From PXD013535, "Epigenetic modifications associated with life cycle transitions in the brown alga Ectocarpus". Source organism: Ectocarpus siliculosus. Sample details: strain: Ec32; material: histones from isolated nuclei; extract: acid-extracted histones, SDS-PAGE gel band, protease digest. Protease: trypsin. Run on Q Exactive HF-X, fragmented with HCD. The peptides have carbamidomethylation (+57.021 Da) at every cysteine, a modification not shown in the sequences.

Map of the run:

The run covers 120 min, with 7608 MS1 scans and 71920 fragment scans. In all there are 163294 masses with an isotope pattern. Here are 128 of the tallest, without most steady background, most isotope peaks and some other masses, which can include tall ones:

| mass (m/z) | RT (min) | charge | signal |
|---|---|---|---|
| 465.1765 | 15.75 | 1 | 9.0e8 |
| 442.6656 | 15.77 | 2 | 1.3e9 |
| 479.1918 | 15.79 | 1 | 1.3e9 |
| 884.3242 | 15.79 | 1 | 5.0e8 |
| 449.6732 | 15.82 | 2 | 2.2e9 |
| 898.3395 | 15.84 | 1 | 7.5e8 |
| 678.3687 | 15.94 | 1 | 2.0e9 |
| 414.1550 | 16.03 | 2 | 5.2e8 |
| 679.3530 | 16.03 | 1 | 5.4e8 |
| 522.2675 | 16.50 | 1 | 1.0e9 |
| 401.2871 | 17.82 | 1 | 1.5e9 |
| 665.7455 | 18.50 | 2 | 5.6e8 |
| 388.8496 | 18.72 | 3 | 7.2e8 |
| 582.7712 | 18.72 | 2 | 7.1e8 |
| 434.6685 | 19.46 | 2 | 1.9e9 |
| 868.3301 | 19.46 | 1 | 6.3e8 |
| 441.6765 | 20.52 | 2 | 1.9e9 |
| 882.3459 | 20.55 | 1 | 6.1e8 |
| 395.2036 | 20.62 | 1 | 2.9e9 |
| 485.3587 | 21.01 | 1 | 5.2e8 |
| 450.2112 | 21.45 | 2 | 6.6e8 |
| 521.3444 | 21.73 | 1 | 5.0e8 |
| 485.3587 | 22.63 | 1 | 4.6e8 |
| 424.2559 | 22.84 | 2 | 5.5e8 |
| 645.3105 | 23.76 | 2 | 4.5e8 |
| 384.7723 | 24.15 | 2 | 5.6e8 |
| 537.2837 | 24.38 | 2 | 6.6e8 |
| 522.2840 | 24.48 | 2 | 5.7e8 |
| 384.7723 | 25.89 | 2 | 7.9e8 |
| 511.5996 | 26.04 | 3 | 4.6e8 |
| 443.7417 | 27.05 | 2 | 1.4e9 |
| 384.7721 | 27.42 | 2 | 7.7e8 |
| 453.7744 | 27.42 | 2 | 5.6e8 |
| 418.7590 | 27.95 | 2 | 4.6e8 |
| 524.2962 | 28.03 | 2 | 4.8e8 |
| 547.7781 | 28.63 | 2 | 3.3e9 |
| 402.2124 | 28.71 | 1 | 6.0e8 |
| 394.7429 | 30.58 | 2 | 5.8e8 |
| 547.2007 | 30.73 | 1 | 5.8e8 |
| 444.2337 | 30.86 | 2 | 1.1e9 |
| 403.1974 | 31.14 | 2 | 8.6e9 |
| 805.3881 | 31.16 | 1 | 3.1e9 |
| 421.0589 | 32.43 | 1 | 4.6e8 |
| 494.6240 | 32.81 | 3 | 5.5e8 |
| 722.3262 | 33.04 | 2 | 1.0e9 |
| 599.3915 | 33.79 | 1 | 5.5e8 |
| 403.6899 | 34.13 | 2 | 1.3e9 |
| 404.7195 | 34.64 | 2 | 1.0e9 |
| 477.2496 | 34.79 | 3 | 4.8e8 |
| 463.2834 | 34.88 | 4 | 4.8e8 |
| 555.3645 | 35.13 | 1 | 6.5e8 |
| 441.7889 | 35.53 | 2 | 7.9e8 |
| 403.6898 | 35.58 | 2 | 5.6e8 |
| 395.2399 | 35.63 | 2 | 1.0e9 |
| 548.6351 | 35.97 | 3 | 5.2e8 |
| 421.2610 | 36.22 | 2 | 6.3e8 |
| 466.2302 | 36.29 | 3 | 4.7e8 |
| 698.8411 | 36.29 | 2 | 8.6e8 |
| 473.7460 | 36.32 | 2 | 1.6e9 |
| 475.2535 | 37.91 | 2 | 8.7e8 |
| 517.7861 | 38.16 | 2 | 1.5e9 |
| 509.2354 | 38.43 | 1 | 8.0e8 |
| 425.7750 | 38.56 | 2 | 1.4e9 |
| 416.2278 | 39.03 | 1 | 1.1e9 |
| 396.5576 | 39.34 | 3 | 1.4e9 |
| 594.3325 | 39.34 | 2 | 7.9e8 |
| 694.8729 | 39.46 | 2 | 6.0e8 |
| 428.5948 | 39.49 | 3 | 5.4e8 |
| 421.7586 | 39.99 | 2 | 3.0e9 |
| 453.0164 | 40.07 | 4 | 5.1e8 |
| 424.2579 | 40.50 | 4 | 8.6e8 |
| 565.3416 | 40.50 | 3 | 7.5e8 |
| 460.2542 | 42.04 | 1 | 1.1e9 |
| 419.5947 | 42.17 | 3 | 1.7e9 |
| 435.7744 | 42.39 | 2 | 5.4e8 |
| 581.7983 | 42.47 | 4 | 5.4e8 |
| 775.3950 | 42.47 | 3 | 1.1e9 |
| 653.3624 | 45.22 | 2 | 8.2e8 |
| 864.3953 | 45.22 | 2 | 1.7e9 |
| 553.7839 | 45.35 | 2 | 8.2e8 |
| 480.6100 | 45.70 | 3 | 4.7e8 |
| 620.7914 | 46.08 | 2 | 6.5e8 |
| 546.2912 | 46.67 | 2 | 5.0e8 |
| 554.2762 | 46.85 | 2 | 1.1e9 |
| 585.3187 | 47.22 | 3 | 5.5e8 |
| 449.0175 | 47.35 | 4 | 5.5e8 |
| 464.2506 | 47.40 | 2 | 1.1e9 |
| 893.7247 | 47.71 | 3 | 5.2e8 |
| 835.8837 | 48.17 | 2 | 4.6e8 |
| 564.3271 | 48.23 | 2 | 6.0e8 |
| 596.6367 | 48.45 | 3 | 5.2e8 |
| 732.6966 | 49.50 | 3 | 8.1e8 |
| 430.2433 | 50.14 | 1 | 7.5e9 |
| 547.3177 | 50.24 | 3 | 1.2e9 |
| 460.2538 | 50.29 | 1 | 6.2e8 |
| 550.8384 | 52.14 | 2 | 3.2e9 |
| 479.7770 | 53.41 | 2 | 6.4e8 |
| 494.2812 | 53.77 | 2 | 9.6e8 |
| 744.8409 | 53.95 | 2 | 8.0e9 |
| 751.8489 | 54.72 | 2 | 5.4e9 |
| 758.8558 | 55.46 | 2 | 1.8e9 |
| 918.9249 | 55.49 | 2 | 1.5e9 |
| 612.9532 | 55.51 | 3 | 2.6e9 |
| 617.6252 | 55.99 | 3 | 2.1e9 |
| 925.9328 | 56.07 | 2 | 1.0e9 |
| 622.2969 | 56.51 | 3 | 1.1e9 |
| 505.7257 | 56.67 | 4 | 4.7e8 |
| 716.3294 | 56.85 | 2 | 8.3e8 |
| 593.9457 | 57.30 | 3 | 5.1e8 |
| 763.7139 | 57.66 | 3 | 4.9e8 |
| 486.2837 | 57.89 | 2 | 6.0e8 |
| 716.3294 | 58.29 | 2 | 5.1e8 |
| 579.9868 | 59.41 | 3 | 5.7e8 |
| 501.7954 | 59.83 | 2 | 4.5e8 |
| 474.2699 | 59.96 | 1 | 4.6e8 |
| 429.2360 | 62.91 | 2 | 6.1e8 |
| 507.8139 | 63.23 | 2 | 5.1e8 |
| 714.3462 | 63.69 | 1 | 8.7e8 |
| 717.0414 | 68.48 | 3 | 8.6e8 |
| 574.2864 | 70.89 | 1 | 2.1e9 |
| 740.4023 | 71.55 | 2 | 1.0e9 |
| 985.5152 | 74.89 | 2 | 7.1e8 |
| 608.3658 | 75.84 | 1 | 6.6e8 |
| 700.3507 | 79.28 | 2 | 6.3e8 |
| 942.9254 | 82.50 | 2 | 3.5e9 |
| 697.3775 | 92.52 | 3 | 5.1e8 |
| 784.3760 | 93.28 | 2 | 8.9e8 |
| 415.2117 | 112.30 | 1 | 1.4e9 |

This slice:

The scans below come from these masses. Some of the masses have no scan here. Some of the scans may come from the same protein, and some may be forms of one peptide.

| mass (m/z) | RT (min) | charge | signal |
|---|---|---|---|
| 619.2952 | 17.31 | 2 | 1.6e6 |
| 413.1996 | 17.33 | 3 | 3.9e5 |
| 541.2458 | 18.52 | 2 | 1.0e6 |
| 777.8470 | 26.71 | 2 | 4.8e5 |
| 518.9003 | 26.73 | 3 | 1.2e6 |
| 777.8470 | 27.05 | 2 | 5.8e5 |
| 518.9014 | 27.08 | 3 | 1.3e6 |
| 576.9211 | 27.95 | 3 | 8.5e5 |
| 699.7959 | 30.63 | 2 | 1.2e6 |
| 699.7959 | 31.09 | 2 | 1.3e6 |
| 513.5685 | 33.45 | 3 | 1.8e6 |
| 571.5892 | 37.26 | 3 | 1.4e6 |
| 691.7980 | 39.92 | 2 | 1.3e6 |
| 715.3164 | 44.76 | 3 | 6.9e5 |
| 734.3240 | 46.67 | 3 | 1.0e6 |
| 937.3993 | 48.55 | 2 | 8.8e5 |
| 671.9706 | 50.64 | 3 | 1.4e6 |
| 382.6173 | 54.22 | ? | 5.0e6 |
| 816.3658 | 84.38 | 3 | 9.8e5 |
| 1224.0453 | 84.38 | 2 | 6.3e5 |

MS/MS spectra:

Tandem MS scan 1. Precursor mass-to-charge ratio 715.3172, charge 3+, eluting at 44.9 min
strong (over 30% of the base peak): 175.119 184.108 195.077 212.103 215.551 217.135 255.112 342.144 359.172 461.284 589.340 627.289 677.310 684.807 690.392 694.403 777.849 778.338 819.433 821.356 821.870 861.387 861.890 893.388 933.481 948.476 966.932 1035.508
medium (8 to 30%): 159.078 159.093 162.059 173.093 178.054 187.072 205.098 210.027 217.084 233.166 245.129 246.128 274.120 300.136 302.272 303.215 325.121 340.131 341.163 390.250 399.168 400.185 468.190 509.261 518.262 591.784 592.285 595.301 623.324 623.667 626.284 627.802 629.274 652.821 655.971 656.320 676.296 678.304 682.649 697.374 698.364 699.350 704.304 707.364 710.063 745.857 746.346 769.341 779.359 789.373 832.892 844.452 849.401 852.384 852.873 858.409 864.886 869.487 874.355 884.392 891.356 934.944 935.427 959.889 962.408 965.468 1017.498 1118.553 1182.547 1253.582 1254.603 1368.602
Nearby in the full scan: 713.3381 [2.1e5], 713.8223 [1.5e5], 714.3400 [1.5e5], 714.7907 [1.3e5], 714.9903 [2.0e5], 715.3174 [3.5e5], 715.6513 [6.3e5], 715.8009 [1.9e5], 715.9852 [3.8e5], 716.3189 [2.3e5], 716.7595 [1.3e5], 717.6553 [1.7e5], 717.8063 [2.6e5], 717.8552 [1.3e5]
Best hit: NPFGSSWDAM[Oxidation]SEETQASKR (confident)
Peak identities:
- 159.078: AS internal
- 159.093: immonium W
- 175.119: y1
- 184.108: a2
- 187.072: DA internal
- 195.077: b2-NH3
- 205.098: FG internal
- 212.103: b2
- 217.084: SE internal
- 217.135: PF-CO internal
- 245.129: PF internal
- 274.120: SW internal
- 303.215: y2
- 341.163: b3-H2O
- 342.144: b3-NH3
- 359.172: b3
- 390.250: y3
- 399.168: b4-NH3
- 461.284: y4
- 509.261: y9-H2O²⁺
- 518.262: y9²⁺
- 589.340: y5
- 591.784: y10²⁺
- 592.285: y10²⁺ M+1
- 627.289: y11²⁺
- 676.296: y12-NH3²⁺
- 684.807: y12²⁺
- 690.392: y6
- 769.341: y13-NH3²⁺
- 777.849: y13²⁺
- 819.433: y7
- 821.356: y14²⁺
- 861.387: y16-CH4SO²⁺
- 861.890: y16-CH4SO²⁺ M+1
- 864.886: y15²⁺
- 884.392: y16-H2O²⁺
- 891.356: b8
- 893.388: y16²⁺
- 948.476: y8
- 962.408: b9
- 966.932: y17²⁺
- 1017.498: y9-H2O
- 1035.508: y9
- 1182.547: y10
- 1253.582: y11
- 1368.602: y12

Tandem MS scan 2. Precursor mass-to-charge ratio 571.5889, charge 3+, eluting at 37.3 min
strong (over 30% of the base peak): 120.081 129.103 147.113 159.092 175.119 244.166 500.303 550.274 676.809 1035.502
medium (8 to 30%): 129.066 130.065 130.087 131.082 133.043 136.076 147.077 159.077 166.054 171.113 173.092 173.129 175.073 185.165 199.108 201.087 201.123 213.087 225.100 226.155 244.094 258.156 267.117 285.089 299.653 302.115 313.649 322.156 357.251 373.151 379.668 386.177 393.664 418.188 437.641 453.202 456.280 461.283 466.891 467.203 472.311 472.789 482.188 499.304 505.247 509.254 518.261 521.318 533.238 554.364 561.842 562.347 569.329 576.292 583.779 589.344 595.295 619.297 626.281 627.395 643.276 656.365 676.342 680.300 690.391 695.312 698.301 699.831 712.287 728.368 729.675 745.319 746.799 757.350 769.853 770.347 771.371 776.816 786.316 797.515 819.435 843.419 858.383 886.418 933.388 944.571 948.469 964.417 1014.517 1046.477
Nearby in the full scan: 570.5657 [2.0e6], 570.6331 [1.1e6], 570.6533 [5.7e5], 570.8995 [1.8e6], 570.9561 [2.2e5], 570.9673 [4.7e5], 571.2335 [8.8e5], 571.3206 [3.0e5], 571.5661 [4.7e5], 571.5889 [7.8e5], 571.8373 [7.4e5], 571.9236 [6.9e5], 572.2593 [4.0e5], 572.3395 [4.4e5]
Against scan 1, the neutral mass is about 431.18 Da lighter. Recurring here: scan 1's y1, y4, y5, y6, y7, y8, y9 and y9²⁺.
Best hit: SSWDAMSEETQASKR (confident)
Peak identities:
- 147.077: a2
- 159.092: immonium W
- 175.073: b2
- 175.119: y1
- 373.151: WDA internal
- 461.283: y4
- 509.254: y9-H2O²⁺
- 518.261: y9²⁺
- 583.779: y10²⁺
- 589.344: y5
- 619.297: y11²⁺
- 676.809: y12²⁺
- 690.391: y6
- 769.853: y13²⁺
- 819.435: y7
- 948.469: y8
- 1035.502: y9

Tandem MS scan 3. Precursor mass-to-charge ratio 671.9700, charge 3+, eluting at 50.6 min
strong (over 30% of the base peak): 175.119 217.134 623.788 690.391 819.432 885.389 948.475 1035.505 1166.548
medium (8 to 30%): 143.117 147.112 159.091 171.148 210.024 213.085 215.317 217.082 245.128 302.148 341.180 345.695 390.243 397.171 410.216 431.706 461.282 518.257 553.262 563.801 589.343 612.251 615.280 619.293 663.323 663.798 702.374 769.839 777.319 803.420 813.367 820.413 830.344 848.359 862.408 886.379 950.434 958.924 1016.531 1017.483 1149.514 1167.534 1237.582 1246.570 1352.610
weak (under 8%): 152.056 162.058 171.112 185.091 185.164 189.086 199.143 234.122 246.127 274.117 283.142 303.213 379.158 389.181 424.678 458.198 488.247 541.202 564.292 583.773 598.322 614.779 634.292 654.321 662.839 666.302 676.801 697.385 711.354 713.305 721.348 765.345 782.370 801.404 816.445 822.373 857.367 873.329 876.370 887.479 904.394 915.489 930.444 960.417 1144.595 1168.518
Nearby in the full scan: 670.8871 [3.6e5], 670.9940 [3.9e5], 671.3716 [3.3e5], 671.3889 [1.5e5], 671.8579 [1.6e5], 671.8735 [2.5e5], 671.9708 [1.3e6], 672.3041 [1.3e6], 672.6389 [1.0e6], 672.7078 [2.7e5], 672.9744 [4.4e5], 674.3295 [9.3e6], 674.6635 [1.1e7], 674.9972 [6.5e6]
Against scan 2, this peptide measures about 301.14 Da heavier. The peaks in common include scan 2's y7, y8, y9, y9²⁺, y10²⁺, y11²⁺, y12²⁺ and y13²⁺.
Best hit: PFGSSWDAMSEETQASKR (confident)
Peak identities:
- 159.091: immonium W
- 175.119: y1
- 189.086: SE-CO internal
- 217.082: SE internal
- 217.134: a2
- 245.128: b2
- 274.117: SW internal
- 302.148: b3
- 303.213: y2
- 345.695: y6²⁺
- 379.158: FGSS internal
- 389.181: b4
- 390.243: y3
- 410.216: y7²⁺
- 458.198: b5-H2O
- 461.282: y4
- 518.257: y9²⁺
- 583.773: y10²⁺
- 589.343: y5
- 619.293: y11²⁺
- 666.302: p-NH3³⁺
- 676.801: y12²⁺
- 690.391: y6
- 769.839: y13²⁺
- 777.319: b7
- 813.367: y14²⁺
- 819.432: y7
- 830.344: b8-H2O
- 848.359: b8
- 885.389: y16²⁺
- 948.475: y8
- 958.924: y17²⁺
- 1017.483: y9-H2O
- 1035.505: y9
- 1149.514: y10-NH3
- 1166.548: y10
- 1237.582: y11
- 1352.610: y12

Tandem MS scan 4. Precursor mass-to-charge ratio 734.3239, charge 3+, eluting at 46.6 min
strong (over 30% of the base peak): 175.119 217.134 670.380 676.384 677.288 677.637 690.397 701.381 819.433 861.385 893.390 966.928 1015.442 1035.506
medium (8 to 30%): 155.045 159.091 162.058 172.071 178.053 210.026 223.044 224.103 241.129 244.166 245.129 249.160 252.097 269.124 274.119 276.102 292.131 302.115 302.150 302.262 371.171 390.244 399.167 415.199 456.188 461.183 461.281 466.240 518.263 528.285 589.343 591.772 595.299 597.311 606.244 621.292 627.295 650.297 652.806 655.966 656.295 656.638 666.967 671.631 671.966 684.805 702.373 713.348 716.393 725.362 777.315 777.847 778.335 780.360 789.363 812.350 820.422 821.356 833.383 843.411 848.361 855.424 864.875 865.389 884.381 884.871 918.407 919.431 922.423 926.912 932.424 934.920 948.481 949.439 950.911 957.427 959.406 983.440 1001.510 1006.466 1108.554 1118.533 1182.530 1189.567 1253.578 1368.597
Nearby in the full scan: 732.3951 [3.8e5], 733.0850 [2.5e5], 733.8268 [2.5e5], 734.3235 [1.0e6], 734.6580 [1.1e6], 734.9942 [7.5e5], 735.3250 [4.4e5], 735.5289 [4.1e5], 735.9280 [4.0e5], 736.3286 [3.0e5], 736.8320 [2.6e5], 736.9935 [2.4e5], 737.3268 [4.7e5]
Compared with scan 1, this peptide measures about 57.02 Da heavier. Recurring here: that scan's y11²⁺, y12, y12²⁺, y13²⁺, y14²⁺, y15²⁺, y16²⁺ and y17²⁺. Moved by the same mass: that scan's b2 to 269.124 (b3 here).
Best hit: GNPFGSSWDAM[Oxidation]SEETQASKR (confident)
Peak identities:
- 155.045: b2-NH3
- 159.091: immonium W
- 172.071: b2
- 175.119: y1
- 241.129: a3
- 252.097: b3-NH3
- 269.124: b3
- 274.119: FGS-H2O internal
- 292.131: FGS internal
- 302.150: PFG internal
- 390.244: y3
- 399.167: b4-NH3
- 456.188: b5-NH3
- 461.281: y4
- 518.263: y9²⁺
- 589.343: y5
- 591.772: y10²⁺
- 627.295: y11²⁺
- 652.806: y12-CH4SO²⁺
- 684.805: y12²⁺
- 690.397: y6
- 777.847: y13²⁺
- 789.363: y14-CH4SO²⁺
- 812.350: y14-H2O²⁺
- 819.433: y7
- 821.356: y14²⁺
- 861.385: y16-CH4SO²⁺
- 864.875: y15²⁺
- 884.381: y16-H2O²⁺
- 884.871: y16-NH3²⁺
- 893.390: y16²⁺
- 934.920: y17-CH4SO²⁺
- 948.481: y8
- 966.928: y17²⁺
- 1015.442: y18²⁺
- 1035.506: y9
- 1182.530: y10
- 1253.578: y11
- 1368.597: y12

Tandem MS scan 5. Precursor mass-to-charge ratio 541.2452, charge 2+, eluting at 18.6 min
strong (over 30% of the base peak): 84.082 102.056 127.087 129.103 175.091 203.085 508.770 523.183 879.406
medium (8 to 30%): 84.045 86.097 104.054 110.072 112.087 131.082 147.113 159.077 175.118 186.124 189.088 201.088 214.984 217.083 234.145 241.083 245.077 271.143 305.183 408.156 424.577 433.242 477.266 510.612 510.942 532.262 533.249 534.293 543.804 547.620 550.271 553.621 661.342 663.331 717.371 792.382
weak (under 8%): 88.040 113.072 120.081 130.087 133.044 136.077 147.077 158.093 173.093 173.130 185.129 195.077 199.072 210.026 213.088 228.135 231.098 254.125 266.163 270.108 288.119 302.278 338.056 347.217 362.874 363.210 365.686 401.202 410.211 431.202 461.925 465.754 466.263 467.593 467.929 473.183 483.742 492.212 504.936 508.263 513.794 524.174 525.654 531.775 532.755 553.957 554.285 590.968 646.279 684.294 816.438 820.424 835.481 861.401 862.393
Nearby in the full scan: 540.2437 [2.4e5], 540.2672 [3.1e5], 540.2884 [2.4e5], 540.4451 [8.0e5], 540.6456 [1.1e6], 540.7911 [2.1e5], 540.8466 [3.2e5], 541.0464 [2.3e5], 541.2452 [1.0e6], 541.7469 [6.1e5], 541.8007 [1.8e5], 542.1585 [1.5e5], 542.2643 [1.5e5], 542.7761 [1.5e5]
Best hit: AMSEETQASK (confident)
Peak identities:
- 84.045: immonium E-H2O
- 84.082: immonium K-NH3
- 102.056: immonium E
- 104.054: immonium M
- 129.103: y1-H2O
- 130.087: y1-NH3
- 147.113: y1
- 175.091: a2
- 203.085: b2
- 234.145: y2
- 305.183: y3
- 431.202: y8-H2O²⁺
- 433.242: y4
- 534.293: y5
- 663.331: y6
- 792.382: y7
- 861.401: y8-H2O
- 879.406: y8

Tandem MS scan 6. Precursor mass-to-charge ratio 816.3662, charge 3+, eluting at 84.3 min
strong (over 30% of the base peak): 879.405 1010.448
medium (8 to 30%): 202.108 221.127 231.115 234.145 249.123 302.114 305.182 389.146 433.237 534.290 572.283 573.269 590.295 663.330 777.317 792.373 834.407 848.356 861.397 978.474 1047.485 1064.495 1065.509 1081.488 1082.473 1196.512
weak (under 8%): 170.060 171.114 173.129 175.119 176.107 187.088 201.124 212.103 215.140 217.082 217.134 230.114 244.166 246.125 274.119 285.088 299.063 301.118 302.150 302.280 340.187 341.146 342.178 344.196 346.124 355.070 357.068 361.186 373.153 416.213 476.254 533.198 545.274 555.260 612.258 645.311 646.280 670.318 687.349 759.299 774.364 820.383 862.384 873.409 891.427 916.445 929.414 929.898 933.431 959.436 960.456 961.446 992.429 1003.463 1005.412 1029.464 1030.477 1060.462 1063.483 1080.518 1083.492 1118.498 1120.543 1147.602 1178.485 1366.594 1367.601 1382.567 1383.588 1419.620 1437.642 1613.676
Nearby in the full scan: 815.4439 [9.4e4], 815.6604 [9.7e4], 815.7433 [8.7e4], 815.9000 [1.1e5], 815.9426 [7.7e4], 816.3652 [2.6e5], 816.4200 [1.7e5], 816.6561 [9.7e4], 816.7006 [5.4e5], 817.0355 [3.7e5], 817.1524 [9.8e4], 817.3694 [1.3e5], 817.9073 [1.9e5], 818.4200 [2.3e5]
Against scan 5, this peptide measures about 1365.60 Da heavier. Recurring here: that scan's y2, y3, y4, y5, y6, y7 and y8.
Best hit: FTLGGNPFGSSWDAMSEETQASK (confident)
Peak identities:
- 171.114: LG internal
- 212.103: NP internal
- 215.140: TL internal
- 217.082: SE internal
- 221.127: a2
- 230.114: TQ internal
- 231.115: b2-H2O
- 234.145: y2
- 246.125: SW-CO internal
- 249.123: b2
- 274.119: SW internal
- 302.114: WD internal
- 302.150: PFG internal
- 305.182: y3
- 342.178: LGGN internal
- 344.196: b3-H2O
- 346.124: SEE internal
- 373.153: WDA internal
- 389.146: SWD internal
- 416.213: y4-NH3
- 433.237: y4
- 476.254: b5
- 534.290: y5
- 572.283: b6-H2O
- 573.269: b6-NH3
- 590.295: b6
- 645.311: y6-H2O
- 663.330: y6
- 670.318: b7-NH3
- 687.349: b7
- 774.364: y7-H2O
- 792.373: y7
- 834.407: b8
- 861.397: y8-H2O
- 862.384: y8-NH3
- 879.405: y8
- 891.427: b9
- 929.414: y17²⁺
- 960.456: b10-H2O
- 961.446: b10-NH3
- 978.474: b10
- 992.429: y9-H2O
- 1010.448: y9
- 1047.485: b11-H2O
- 1063.483: y10-H2O
- 1065.509: b11
- 1081.488: y10
- 1178.485: y11-H2O
- 1196.512: y11
- 1366.594: b13
- 1367.601: b13 M+1
- 1419.620: b14-H2O
- 1437.642: b14
- 1613.676: y15

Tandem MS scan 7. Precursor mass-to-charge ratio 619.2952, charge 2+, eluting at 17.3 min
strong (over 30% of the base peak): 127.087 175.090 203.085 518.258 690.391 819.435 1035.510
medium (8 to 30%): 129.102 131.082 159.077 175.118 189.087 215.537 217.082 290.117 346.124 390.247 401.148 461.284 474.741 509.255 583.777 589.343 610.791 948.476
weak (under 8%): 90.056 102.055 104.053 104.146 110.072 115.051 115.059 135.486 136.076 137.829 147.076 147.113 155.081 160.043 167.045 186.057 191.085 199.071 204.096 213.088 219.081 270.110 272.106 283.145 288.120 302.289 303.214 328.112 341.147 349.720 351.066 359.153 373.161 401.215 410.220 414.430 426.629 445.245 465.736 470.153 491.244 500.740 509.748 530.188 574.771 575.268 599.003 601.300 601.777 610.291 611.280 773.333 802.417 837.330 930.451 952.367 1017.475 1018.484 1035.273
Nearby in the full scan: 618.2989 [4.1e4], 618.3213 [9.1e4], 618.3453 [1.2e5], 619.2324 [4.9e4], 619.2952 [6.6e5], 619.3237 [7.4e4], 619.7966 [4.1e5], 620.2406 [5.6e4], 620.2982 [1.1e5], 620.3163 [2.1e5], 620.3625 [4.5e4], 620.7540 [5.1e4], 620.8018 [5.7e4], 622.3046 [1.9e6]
Compared with scan 5, this peptide measures about 156.10 Da heavier. Shared peaks include scan 5's b2. Shifted by that mass: scan 5's y1 to 303.214 (y2 here), y2 to 390.247 (y3 here), y3 to 461.284 (y4 here), y4 to 589.343 (y5 here), y5 to 690.391 (y6 here).
Best hit: AMSEETQASKR (confident)
Peak identities:
- 102.055: immonium E
- 104.053: immonium M
- 131.082: AS-CO internal
- 159.077: AS internal
- 175.090: a2
- 175.118: y1
- 189.087: SE-CO internal
- 191.085: MS-CO internal
- 199.071: SE-H2O internal
- 203.085: b2
- 217.082: SE internal
- 219.081: MS internal
- 272.106: b3-H2O
- 290.117: b3
- 303.214: y2
- 328.112: SEE-H2O internal
- 346.124: SEE internal
- 390.247: y3
- 401.148: b4-H2O
- 401.215: y7-H2O²⁺
- 410.220: y7²⁺
- 461.284: y4
- 465.736: y8-H2O²⁺
- 474.741: y8²⁺
- 509.255: y9-H2O²⁺
- 509.748: y9-NH3²⁺
- 518.258: y9²⁺
- 530.188: b5-H2O
- 574.771: y10-H2O²⁺
- 575.268: y10-NH3²⁺
- 583.777: y10²⁺
- 589.343: y5
- 610.291: p-H2O²⁺
- 610.791: p-H2O²⁺ M+1
- 690.391: y6
- 819.435: y7
- 948.476: y8
- 1018.484: y9-NH3
- 1035.510: y9

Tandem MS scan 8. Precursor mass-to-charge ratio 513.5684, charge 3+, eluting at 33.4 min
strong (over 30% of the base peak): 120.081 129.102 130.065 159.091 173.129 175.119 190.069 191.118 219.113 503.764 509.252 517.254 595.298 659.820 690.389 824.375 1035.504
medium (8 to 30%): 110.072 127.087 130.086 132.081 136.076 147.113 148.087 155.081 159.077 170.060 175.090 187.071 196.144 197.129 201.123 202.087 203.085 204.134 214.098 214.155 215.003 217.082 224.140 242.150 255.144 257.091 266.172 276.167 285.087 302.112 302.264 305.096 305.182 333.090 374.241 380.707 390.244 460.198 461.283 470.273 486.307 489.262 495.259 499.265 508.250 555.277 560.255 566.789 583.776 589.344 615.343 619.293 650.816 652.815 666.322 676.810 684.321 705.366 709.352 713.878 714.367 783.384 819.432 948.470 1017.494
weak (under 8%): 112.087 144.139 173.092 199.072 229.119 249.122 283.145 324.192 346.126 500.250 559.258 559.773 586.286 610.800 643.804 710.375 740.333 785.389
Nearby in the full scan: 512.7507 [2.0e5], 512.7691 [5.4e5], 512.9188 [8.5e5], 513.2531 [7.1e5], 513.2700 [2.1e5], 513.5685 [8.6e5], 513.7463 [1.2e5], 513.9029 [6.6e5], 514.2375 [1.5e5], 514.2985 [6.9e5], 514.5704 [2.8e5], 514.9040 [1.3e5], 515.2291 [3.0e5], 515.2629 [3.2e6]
Compared with scan 2, the neutral mass is about 174.06 Da lighter. Shared peaks include scan 2's y5, y6, y7, y8, y9, y10²⁺, y11²⁺ and y12²⁺.
Best hit: WDAMSEETQASKR (confident)
Peak identities:
- 112.087: immonium R-NH3
- 159.091: immonium W
- 175.119: y1
- 302.112: b2
- 346.126: SEE internal
- 390.244: y3
- 461.283: y4
- 509.252: y9-H2O²⁺
- 583.776: y10²⁺
- 589.344: y5
- 619.293: y11²⁺
- 676.810: y12²⁺
- 690.389: y6
- 819.432: y7
- 948.470: y8
- 1017.494: y9-H2O
- 1035.504: y9

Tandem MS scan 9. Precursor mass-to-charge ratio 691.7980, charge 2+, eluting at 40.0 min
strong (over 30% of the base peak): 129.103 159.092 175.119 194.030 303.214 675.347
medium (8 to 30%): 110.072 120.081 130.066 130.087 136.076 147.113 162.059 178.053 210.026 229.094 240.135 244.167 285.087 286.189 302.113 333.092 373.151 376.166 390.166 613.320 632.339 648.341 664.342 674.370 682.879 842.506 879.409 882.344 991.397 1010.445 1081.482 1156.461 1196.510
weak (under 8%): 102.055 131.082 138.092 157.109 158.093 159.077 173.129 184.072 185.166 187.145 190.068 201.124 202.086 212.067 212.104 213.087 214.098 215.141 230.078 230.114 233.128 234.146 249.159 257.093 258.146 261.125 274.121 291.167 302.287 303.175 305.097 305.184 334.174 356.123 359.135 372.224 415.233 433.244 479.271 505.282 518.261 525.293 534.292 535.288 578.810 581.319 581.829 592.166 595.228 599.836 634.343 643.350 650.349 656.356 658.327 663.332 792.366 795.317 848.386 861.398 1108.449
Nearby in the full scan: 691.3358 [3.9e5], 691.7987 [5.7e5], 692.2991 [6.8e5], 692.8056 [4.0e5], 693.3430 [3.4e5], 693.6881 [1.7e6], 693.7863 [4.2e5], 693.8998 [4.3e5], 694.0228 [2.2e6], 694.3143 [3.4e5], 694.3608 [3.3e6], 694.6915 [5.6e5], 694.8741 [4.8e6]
Compared with scan 8, this peptide measures about 156.10 Da lighter. The peaks in common include that scan's b2. Shifted by that mass: scan 8's y3 to 234.146 (y2 here), y4 to 305.184 (y3 here), y5 to 433.244 (y4 here), y6 to 534.292 (y5 here), y7 to 663.332 (y6 here).
Best hit: WDAMSEETQASK (confident)
Peak identities:
- 102.055: immonium E
- 129.103: y1-H2O
- 130.087: y1-NH3
- 147.113: y1
- 159.092: immonium W
- 234.146: y2
- 274.121: a2
- 302.113: b2
- 305.184: y3
- 373.151: b3
- 415.233: y4-H2O
- 433.244: y4
- 534.292: y5
- 663.332: y6
- 792.366: y7
- 861.398: y8-H2O
- 879.409: y8
- 1010.445: y9
- 1081.482: y10
- 1196.510: y11

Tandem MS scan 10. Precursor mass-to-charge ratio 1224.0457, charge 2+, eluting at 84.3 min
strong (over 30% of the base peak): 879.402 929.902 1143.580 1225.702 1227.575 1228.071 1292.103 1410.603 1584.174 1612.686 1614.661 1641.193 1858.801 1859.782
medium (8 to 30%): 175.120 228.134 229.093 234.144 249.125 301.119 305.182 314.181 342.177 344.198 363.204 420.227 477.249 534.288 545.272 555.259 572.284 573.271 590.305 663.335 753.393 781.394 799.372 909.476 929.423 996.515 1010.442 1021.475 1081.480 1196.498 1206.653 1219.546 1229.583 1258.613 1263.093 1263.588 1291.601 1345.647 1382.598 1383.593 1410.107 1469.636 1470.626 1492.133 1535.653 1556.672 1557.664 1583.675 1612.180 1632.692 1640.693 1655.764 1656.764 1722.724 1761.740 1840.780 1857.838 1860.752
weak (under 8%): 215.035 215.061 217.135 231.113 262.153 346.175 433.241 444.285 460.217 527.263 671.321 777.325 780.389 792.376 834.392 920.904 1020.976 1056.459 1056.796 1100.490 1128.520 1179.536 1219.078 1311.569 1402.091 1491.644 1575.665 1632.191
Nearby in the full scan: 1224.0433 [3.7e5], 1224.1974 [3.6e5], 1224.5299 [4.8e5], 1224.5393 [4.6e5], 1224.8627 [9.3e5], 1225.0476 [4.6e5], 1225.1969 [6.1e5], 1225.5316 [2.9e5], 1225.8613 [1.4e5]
Same neutral mass as scan 6, at another charge and at about the same time. The peaks in common include that scan's y4, y5, y6, y7, y8, y9, y10 and y11.
Best hit: FTLGGNPFGSSWDAMSEETQASK (confident)
Peak identities:
- 231.113: b2-H2O
- 234.144: y2
- 249.125: b2
- 305.182: y3
- 344.198: b3-H2O
- 433.241: y4
- 534.288: y5
- 572.284: b6-H2O
- 573.271: b6-NH3
- 590.305: b6
- 663.335: y6
- 792.376: y7
- 879.402: y8
- 920.904: y17-NH3²⁺
- 1010.442: y9
- 1081.480: y10
- 1196.498: y11
- 1382.598: y12
- 1383.593: y12 M+1
- 1469.636: y13
- 1556.672: y14
- 1840.780: y17-NH3

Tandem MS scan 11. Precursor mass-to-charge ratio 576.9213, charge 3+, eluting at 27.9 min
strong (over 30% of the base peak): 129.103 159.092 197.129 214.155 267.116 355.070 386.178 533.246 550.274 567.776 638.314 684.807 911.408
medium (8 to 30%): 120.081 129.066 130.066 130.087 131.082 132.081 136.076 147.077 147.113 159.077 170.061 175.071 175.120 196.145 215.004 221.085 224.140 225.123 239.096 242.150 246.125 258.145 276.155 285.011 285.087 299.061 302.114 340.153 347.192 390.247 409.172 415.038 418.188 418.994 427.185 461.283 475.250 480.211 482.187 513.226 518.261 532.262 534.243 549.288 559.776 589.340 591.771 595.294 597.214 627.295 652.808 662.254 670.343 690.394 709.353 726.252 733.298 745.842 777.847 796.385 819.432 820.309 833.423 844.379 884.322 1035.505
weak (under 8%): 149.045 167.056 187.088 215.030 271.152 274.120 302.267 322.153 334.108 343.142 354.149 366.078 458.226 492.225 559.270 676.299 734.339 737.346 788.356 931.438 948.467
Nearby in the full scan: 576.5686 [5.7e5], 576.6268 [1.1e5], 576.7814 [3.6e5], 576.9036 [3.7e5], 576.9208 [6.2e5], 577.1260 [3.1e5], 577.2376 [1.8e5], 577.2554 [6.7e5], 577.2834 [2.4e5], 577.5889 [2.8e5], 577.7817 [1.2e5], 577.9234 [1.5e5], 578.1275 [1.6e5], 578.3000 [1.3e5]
Against scan 2, the neutral mass is about 16.00 Da heavier. The peaks in common include that scan's y1, y4, y5, y6, y7, y8, y9 and y9²⁺. Moved by the same mass, divided by the ion's charge: that scan's y10²⁺ to 591.771, y11²⁺ to 627.295, y12²⁺ to 684.807, y13²⁺ to 777.847.
Best hit: SSWDAM[Oxidation]SEETQASKR (confident)
Peak identities:
- 147.077: a2
- 159.092: immonium W
- 175.071: b2
- 175.120: y1
- 334.108: DAM[Oxidation] internal
- 343.142: b3-H2O
- 390.247: y3
- 461.283: y4
- 518.261: y9²⁺
- 559.776: y10-CH4SO²⁺
- 589.340: y5
- 591.771: y10²⁺
- 595.294: y11-CH4SO²⁺
- 627.295: y11²⁺
- 652.808: y12-CH4SO²⁺
- 676.299: y12-NH3²⁺
- 684.807: y12²⁺
- 690.394: y6
- 745.842: y13-CH4SO²⁺
- 777.847: y13²⁺
- 819.432: y7
- 931.438: y8-NH3
- 948.467: y8
- 1035.505: y9

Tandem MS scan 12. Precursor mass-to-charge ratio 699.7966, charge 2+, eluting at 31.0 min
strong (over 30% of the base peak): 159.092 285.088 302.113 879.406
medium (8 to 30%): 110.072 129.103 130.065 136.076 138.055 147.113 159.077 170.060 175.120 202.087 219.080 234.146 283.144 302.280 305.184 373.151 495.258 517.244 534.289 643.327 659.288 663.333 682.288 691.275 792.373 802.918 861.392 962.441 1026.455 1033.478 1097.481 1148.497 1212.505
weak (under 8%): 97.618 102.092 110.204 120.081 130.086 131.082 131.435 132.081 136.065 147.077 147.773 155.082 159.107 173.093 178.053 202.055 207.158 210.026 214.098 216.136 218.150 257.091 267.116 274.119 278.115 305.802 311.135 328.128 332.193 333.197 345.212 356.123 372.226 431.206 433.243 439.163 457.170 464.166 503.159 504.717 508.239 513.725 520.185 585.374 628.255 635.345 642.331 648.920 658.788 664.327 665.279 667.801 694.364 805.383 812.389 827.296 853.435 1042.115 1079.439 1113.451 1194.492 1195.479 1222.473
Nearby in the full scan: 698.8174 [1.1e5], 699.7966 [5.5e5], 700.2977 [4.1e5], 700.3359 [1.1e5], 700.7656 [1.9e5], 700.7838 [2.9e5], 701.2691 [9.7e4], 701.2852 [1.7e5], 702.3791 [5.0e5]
Compared with scan 9, the neutral mass is about 16.00 Da heavier. The peaks in common include that scan's y1, y2, y3, y4, y5, y6, y7 and y8. Shifted by that mass: scan 9's y9 to 1026.455, y10 to 1097.481, y11 to 1212.505.
Best hit: WDAM[Oxidation]SEETQASK (confident)
Peak identities:
- 129.103: y1-H2O
- 130.086: y1-NH3
- 131.082: AS-CO internal
- 147.113: y1
- 159.077: AS internal
- 159.092: immonium W
- 216.136: y2-H2O
- 219.080: AM[Oxidation] internal
- 234.146: y2
- 274.119: a2
- 302.113: b2
- 305.184: y3
- 373.151: b3
- 431.206: y8-H2O²⁺
- 433.243: y4
- 504.717: y9-H2O²⁺
- 513.725: y9²⁺
- 520.185: b4
- 534.289: y5
- 663.333: y6
- 667.801: p-CH4SO²⁺
- 691.275: p-NH3²⁺
- 792.373: y7
- 861.392: y8-H2O
- 879.406: y8
- 962.441: y9-CH4SO
- 1026.455: y9
- 1033.478: y10-CH4SO
- 1097.481: y10
- 1194.492: y11-H2O
- 1195.479: y11-NH3
- 1212.505: y11

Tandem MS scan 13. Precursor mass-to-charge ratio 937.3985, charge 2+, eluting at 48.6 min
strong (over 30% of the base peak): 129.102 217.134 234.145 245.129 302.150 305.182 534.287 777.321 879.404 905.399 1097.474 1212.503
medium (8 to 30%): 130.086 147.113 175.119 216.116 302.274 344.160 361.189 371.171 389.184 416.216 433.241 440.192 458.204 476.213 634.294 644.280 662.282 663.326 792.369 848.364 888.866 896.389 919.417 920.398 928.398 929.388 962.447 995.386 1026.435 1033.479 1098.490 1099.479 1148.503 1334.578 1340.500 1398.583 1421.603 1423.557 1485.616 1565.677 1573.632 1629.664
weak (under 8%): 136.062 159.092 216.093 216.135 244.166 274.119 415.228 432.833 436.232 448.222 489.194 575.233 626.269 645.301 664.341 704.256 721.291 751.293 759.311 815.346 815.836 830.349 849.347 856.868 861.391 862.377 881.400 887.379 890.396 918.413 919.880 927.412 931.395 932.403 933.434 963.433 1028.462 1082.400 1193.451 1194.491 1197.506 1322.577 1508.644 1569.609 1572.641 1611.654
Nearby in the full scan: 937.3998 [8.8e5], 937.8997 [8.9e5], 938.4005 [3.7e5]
Compared with scan 12, the neutral mass is about 475.20 Da heavier. Shared peaks include that scan's y4, y5, y6, y7, y8, y9, y10 and y11. Shifted by that mass: that scan's b2 to 777.321 (b7 here), b3 to 848.364 (b8 here), b4 to 995.386 (b9 here).
Best hit: PFGSSWDAM[Oxidation]SEETQASK (confident)
Peak identities:
- 129.102: y1-H2O
- 130.086: y1-NH3
- 147.113: y1
- 159.092: immonium W
- 216.135: y2-H2O
- 217.134: a2
- 234.145: y2
- 245.129: b2
- 274.119: SW internal
- 302.150: b3
- 305.182: y3
- 361.189: a4
- 371.171: b4-H2O
- 389.184: b4
- 415.228: y4-H2O
- 416.216: y4-NH3
- 433.241: y4
- 448.222: a5
- 458.204: b5-H2O
- 476.213: b5
- 534.287: y5
- 634.294: a6
- 644.280: b6-H2O
- 662.282: b6
- 663.326: y6
- 759.311: b7-H2O
- 777.321: b7
- 792.369: y7
- 815.346: y15²⁺
- 830.349: b8-H2O
- 848.364: b8
- 856.868: y16-CH4SO²⁺
- 861.391: y8-H2O
- 862.377: y8-NH3
- 879.404: y8
- 888.866: y16²⁺
- 905.399: p-CH4SO²⁺
- 928.398: p-H2O²⁺
- 931.395: b9-CH4SO
- 932.403: b9-CH4SO M+1
- 962.447: y9-CH4SO
- 995.386: b9
- 1026.435: y9
- 1033.479: y10-CH4SO
- 1097.474: y10
- 1148.503: y11-CH4SO
- 1193.451: b11-H2O
- 1194.491: y11-H2O
- 1212.503: y11
- 1334.578: y12-CH4SO
- 1340.500: b12
- 1398.583: y12
- 1423.557: b13-H2O
- 1485.616: y13
- 1508.644: y14-CH4SO
- 1565.677: y15-CH4SO
- 1569.609: b14
- 1572.641: y14
- 1573.632: y14 M+1
- 1611.654: y15-H2O
- 1629.664: y15

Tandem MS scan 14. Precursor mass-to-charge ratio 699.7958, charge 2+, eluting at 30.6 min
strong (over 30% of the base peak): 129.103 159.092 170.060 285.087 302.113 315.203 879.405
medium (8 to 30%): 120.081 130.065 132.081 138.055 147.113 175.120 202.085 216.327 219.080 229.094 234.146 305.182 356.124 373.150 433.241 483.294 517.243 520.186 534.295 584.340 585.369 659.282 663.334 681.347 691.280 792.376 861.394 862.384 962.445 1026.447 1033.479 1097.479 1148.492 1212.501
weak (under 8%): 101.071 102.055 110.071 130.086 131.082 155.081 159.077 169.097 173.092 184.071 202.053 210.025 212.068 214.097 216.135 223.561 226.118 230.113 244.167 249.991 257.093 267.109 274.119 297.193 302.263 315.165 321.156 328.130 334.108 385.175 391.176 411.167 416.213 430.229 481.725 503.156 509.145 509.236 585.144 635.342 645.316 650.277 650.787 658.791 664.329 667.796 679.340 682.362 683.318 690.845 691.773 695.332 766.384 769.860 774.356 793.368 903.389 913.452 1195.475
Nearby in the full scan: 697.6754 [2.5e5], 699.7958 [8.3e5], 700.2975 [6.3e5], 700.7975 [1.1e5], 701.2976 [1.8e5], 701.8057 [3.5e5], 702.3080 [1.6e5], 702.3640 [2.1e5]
The same precursor as scan 12 and at about the same time. Recurring here: that scan's y4, y5, y6, y7, y8, y9, y10 and y11.
Best hit: WDAM[Oxidation]SEETQASK (confident)
Peak identities:
- 101.071: immonium Q
- 102.055: immonium E
- 129.103: y1-H2O
- 130.086: y1-NH3
- 131.082: AS-CO internal
- 147.113: y1
- 159.077: AS internal
- 159.092: immonium W
- 216.135: y2-H2O
- 219.080: AM[Oxidation] internal
- 230.113: TQ internal
- 234.146: y2
- 274.119: a2
- 302.113: b2
- 305.182: y3
- 334.108: DAM[Oxidation] internal
- 373.150: b3
- 416.213: y4-NH3
- 433.241: y4
- 520.186: b4
- 534.295: y5
- 645.316: y6-H2O
- 663.334: y6
- 667.796: p-CH4SO²⁺
- 691.280: p-NH3²⁺
- 774.356: y7-H2O
- 792.376: y7
- 861.394: y8-H2O
- 862.384: y8-NH3
- 879.405: y8
- 962.445: y9-CH4SO
- 1026.447: y9
- 1033.479: y10-CH4SO
- 1097.479: y10
- 1195.475: y11-NH3
- 1212.501: y11

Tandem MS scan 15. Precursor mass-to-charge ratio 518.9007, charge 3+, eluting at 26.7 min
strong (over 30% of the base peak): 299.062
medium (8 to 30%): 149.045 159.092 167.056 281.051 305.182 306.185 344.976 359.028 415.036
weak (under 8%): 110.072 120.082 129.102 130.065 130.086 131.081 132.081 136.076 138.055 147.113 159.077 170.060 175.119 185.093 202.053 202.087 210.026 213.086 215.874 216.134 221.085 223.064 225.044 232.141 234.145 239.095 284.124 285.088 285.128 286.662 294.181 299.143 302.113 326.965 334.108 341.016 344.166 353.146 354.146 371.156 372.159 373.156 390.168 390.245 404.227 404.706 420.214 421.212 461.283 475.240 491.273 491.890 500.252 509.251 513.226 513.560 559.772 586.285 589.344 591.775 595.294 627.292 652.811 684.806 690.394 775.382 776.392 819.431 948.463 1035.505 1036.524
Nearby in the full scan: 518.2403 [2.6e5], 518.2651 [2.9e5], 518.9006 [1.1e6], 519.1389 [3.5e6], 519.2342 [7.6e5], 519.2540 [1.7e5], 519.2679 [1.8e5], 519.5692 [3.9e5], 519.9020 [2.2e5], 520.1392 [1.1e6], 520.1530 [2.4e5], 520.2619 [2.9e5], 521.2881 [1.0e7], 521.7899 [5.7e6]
Relative to scan 8, this peptide measures about 16.00 Da heavier. Shared peaks include that scan's b2, y1, y3, y4, y5, y6, y7 and y9. Shifted by that mass, divided by the ion's charge: scan 8's y10²⁺ to 591.775, y11²⁺ to 627.292, y12²⁺ to 684.806.
Best hit: WDAM[Oxidation]SEETQASKR (fairly confident)
Peak identities:
- 159.092: immonium W
- 175.119: y1
- 286.662: y5-NH3²⁺
- 302.113: b2
- 390.245: y3
- 461.283: y4
- 509.251: y9-H2O²⁺
- 513.226: p-NH3³⁺
- 513.560: p-NH3³⁺ M+1
- 559.772: y10-CH4SO²⁺
- 589.344: y5
- 591.775: y10²⁺
- 595.294: y11-CH4SO²⁺
- 627.292: y11²⁺
- 652.811: y12-CH4SO²⁺
- 684.806: y12²⁺
- 690.394: y6
- 819.431: y7
- 1035.505: y9

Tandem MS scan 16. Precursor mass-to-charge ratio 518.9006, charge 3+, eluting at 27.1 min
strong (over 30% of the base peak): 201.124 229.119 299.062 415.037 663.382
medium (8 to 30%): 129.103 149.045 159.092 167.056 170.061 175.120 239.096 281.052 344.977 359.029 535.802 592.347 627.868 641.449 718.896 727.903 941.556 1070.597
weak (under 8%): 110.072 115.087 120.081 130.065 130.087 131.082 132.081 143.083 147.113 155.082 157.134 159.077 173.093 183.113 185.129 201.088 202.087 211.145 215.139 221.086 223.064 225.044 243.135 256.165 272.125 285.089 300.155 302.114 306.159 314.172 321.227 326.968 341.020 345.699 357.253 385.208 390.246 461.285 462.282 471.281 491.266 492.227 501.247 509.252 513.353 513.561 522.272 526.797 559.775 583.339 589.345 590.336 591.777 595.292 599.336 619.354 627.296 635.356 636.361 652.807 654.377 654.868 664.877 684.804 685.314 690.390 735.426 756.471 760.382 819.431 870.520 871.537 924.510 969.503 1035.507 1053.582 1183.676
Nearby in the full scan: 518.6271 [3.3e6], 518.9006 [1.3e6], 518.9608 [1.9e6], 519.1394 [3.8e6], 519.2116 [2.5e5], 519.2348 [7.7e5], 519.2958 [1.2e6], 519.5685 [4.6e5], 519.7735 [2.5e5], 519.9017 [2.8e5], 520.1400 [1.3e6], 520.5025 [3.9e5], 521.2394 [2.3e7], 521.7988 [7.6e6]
Same precursor as scan 15 and at about the same time. Shared peaks include that scan's y4, y5, y6, y7, y9, y10²⁺, y11²⁺ and y12²⁺.
Best hit: WDAM[Oxidation]SEETQASKR (fairly confident)
Peak identities:
- 159.092: immonium W
- 175.120: y1
- 302.114: b2
- 345.699: y6²⁺
- 390.246: y3
- 461.285: y4
- 509.252: y9-H2O²⁺
- 559.775: y10-CH4SO²⁺
- 589.345: y5
- 591.777: y10²⁺
- 595.292: y11-CH4SO²⁺
- 627.296: y11²⁺
- 652.807: y12-CH4SO²⁺
- 684.804: y12²⁺
- 690.390: y6
- 819.431: y7
- 1035.507: y9

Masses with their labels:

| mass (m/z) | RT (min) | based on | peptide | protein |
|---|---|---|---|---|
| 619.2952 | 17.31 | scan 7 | AMSEETQASKR | LHCP48 |
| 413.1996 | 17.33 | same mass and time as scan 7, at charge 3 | AMSEETQASKR | LHCP48 |
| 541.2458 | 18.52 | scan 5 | AMSEETQASK | LHCP48 |
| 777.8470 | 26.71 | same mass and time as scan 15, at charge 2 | WDAM[Oxidation]SEETQASKR | LHCP48 |
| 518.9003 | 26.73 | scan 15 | WDAM[Oxidation]SEETQASKR | LHCP48 |
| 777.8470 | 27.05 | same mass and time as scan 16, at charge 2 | WDAM[Oxidation]SEETQASKR | LHCP48 |
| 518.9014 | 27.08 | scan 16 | WDAM[Oxidation]SEETQASKR | LHCP48 |
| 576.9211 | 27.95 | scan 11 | SSWDAM[Oxidation]SEETQASKR | LHCP48 |
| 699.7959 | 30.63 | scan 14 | WDAM[Oxidation]SEETQASK | LHCP48 |
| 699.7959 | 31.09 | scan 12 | WDAM[Oxidation]SEETQASK | LHCP48 |
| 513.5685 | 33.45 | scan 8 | WDAMSEETQASKR | LHCP48 |
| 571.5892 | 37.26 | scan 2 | SSWDAMSEETQASKR | LHCP48 |
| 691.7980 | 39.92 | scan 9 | WDAMSEETQASK | LHCP48 |
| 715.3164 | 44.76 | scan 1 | NPFGSSWDAM[Oxidation]SEETQASKR | LHCP48 |
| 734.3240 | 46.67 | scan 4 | GNPFGSSWDAM[Oxidation]SEETQASKR | LHCP48 |
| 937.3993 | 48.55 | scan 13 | PFGSSWDAM[Oxidation]SEETQASK | LHCP48 |
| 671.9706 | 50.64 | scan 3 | PFGSSWDAMSEETQASKR | LHCP48 |
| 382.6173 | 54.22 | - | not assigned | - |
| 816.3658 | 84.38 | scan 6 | FTLGGNPFGSSWDAMSEETQASK | LHCP48 |
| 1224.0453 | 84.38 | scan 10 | FTLGGNPFGSSWDAMSEETQASK | LHCP48 |

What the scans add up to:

- Scans 1, 2, 3, 4, 5, 6, 7, 8, 9, 10, 11, 12, 13, 14, 15 and 16: 10 peptides of Light harvesting complex protein (LHCP48, D8LNK6). These scans cover residues 154-177 of its 377 residues.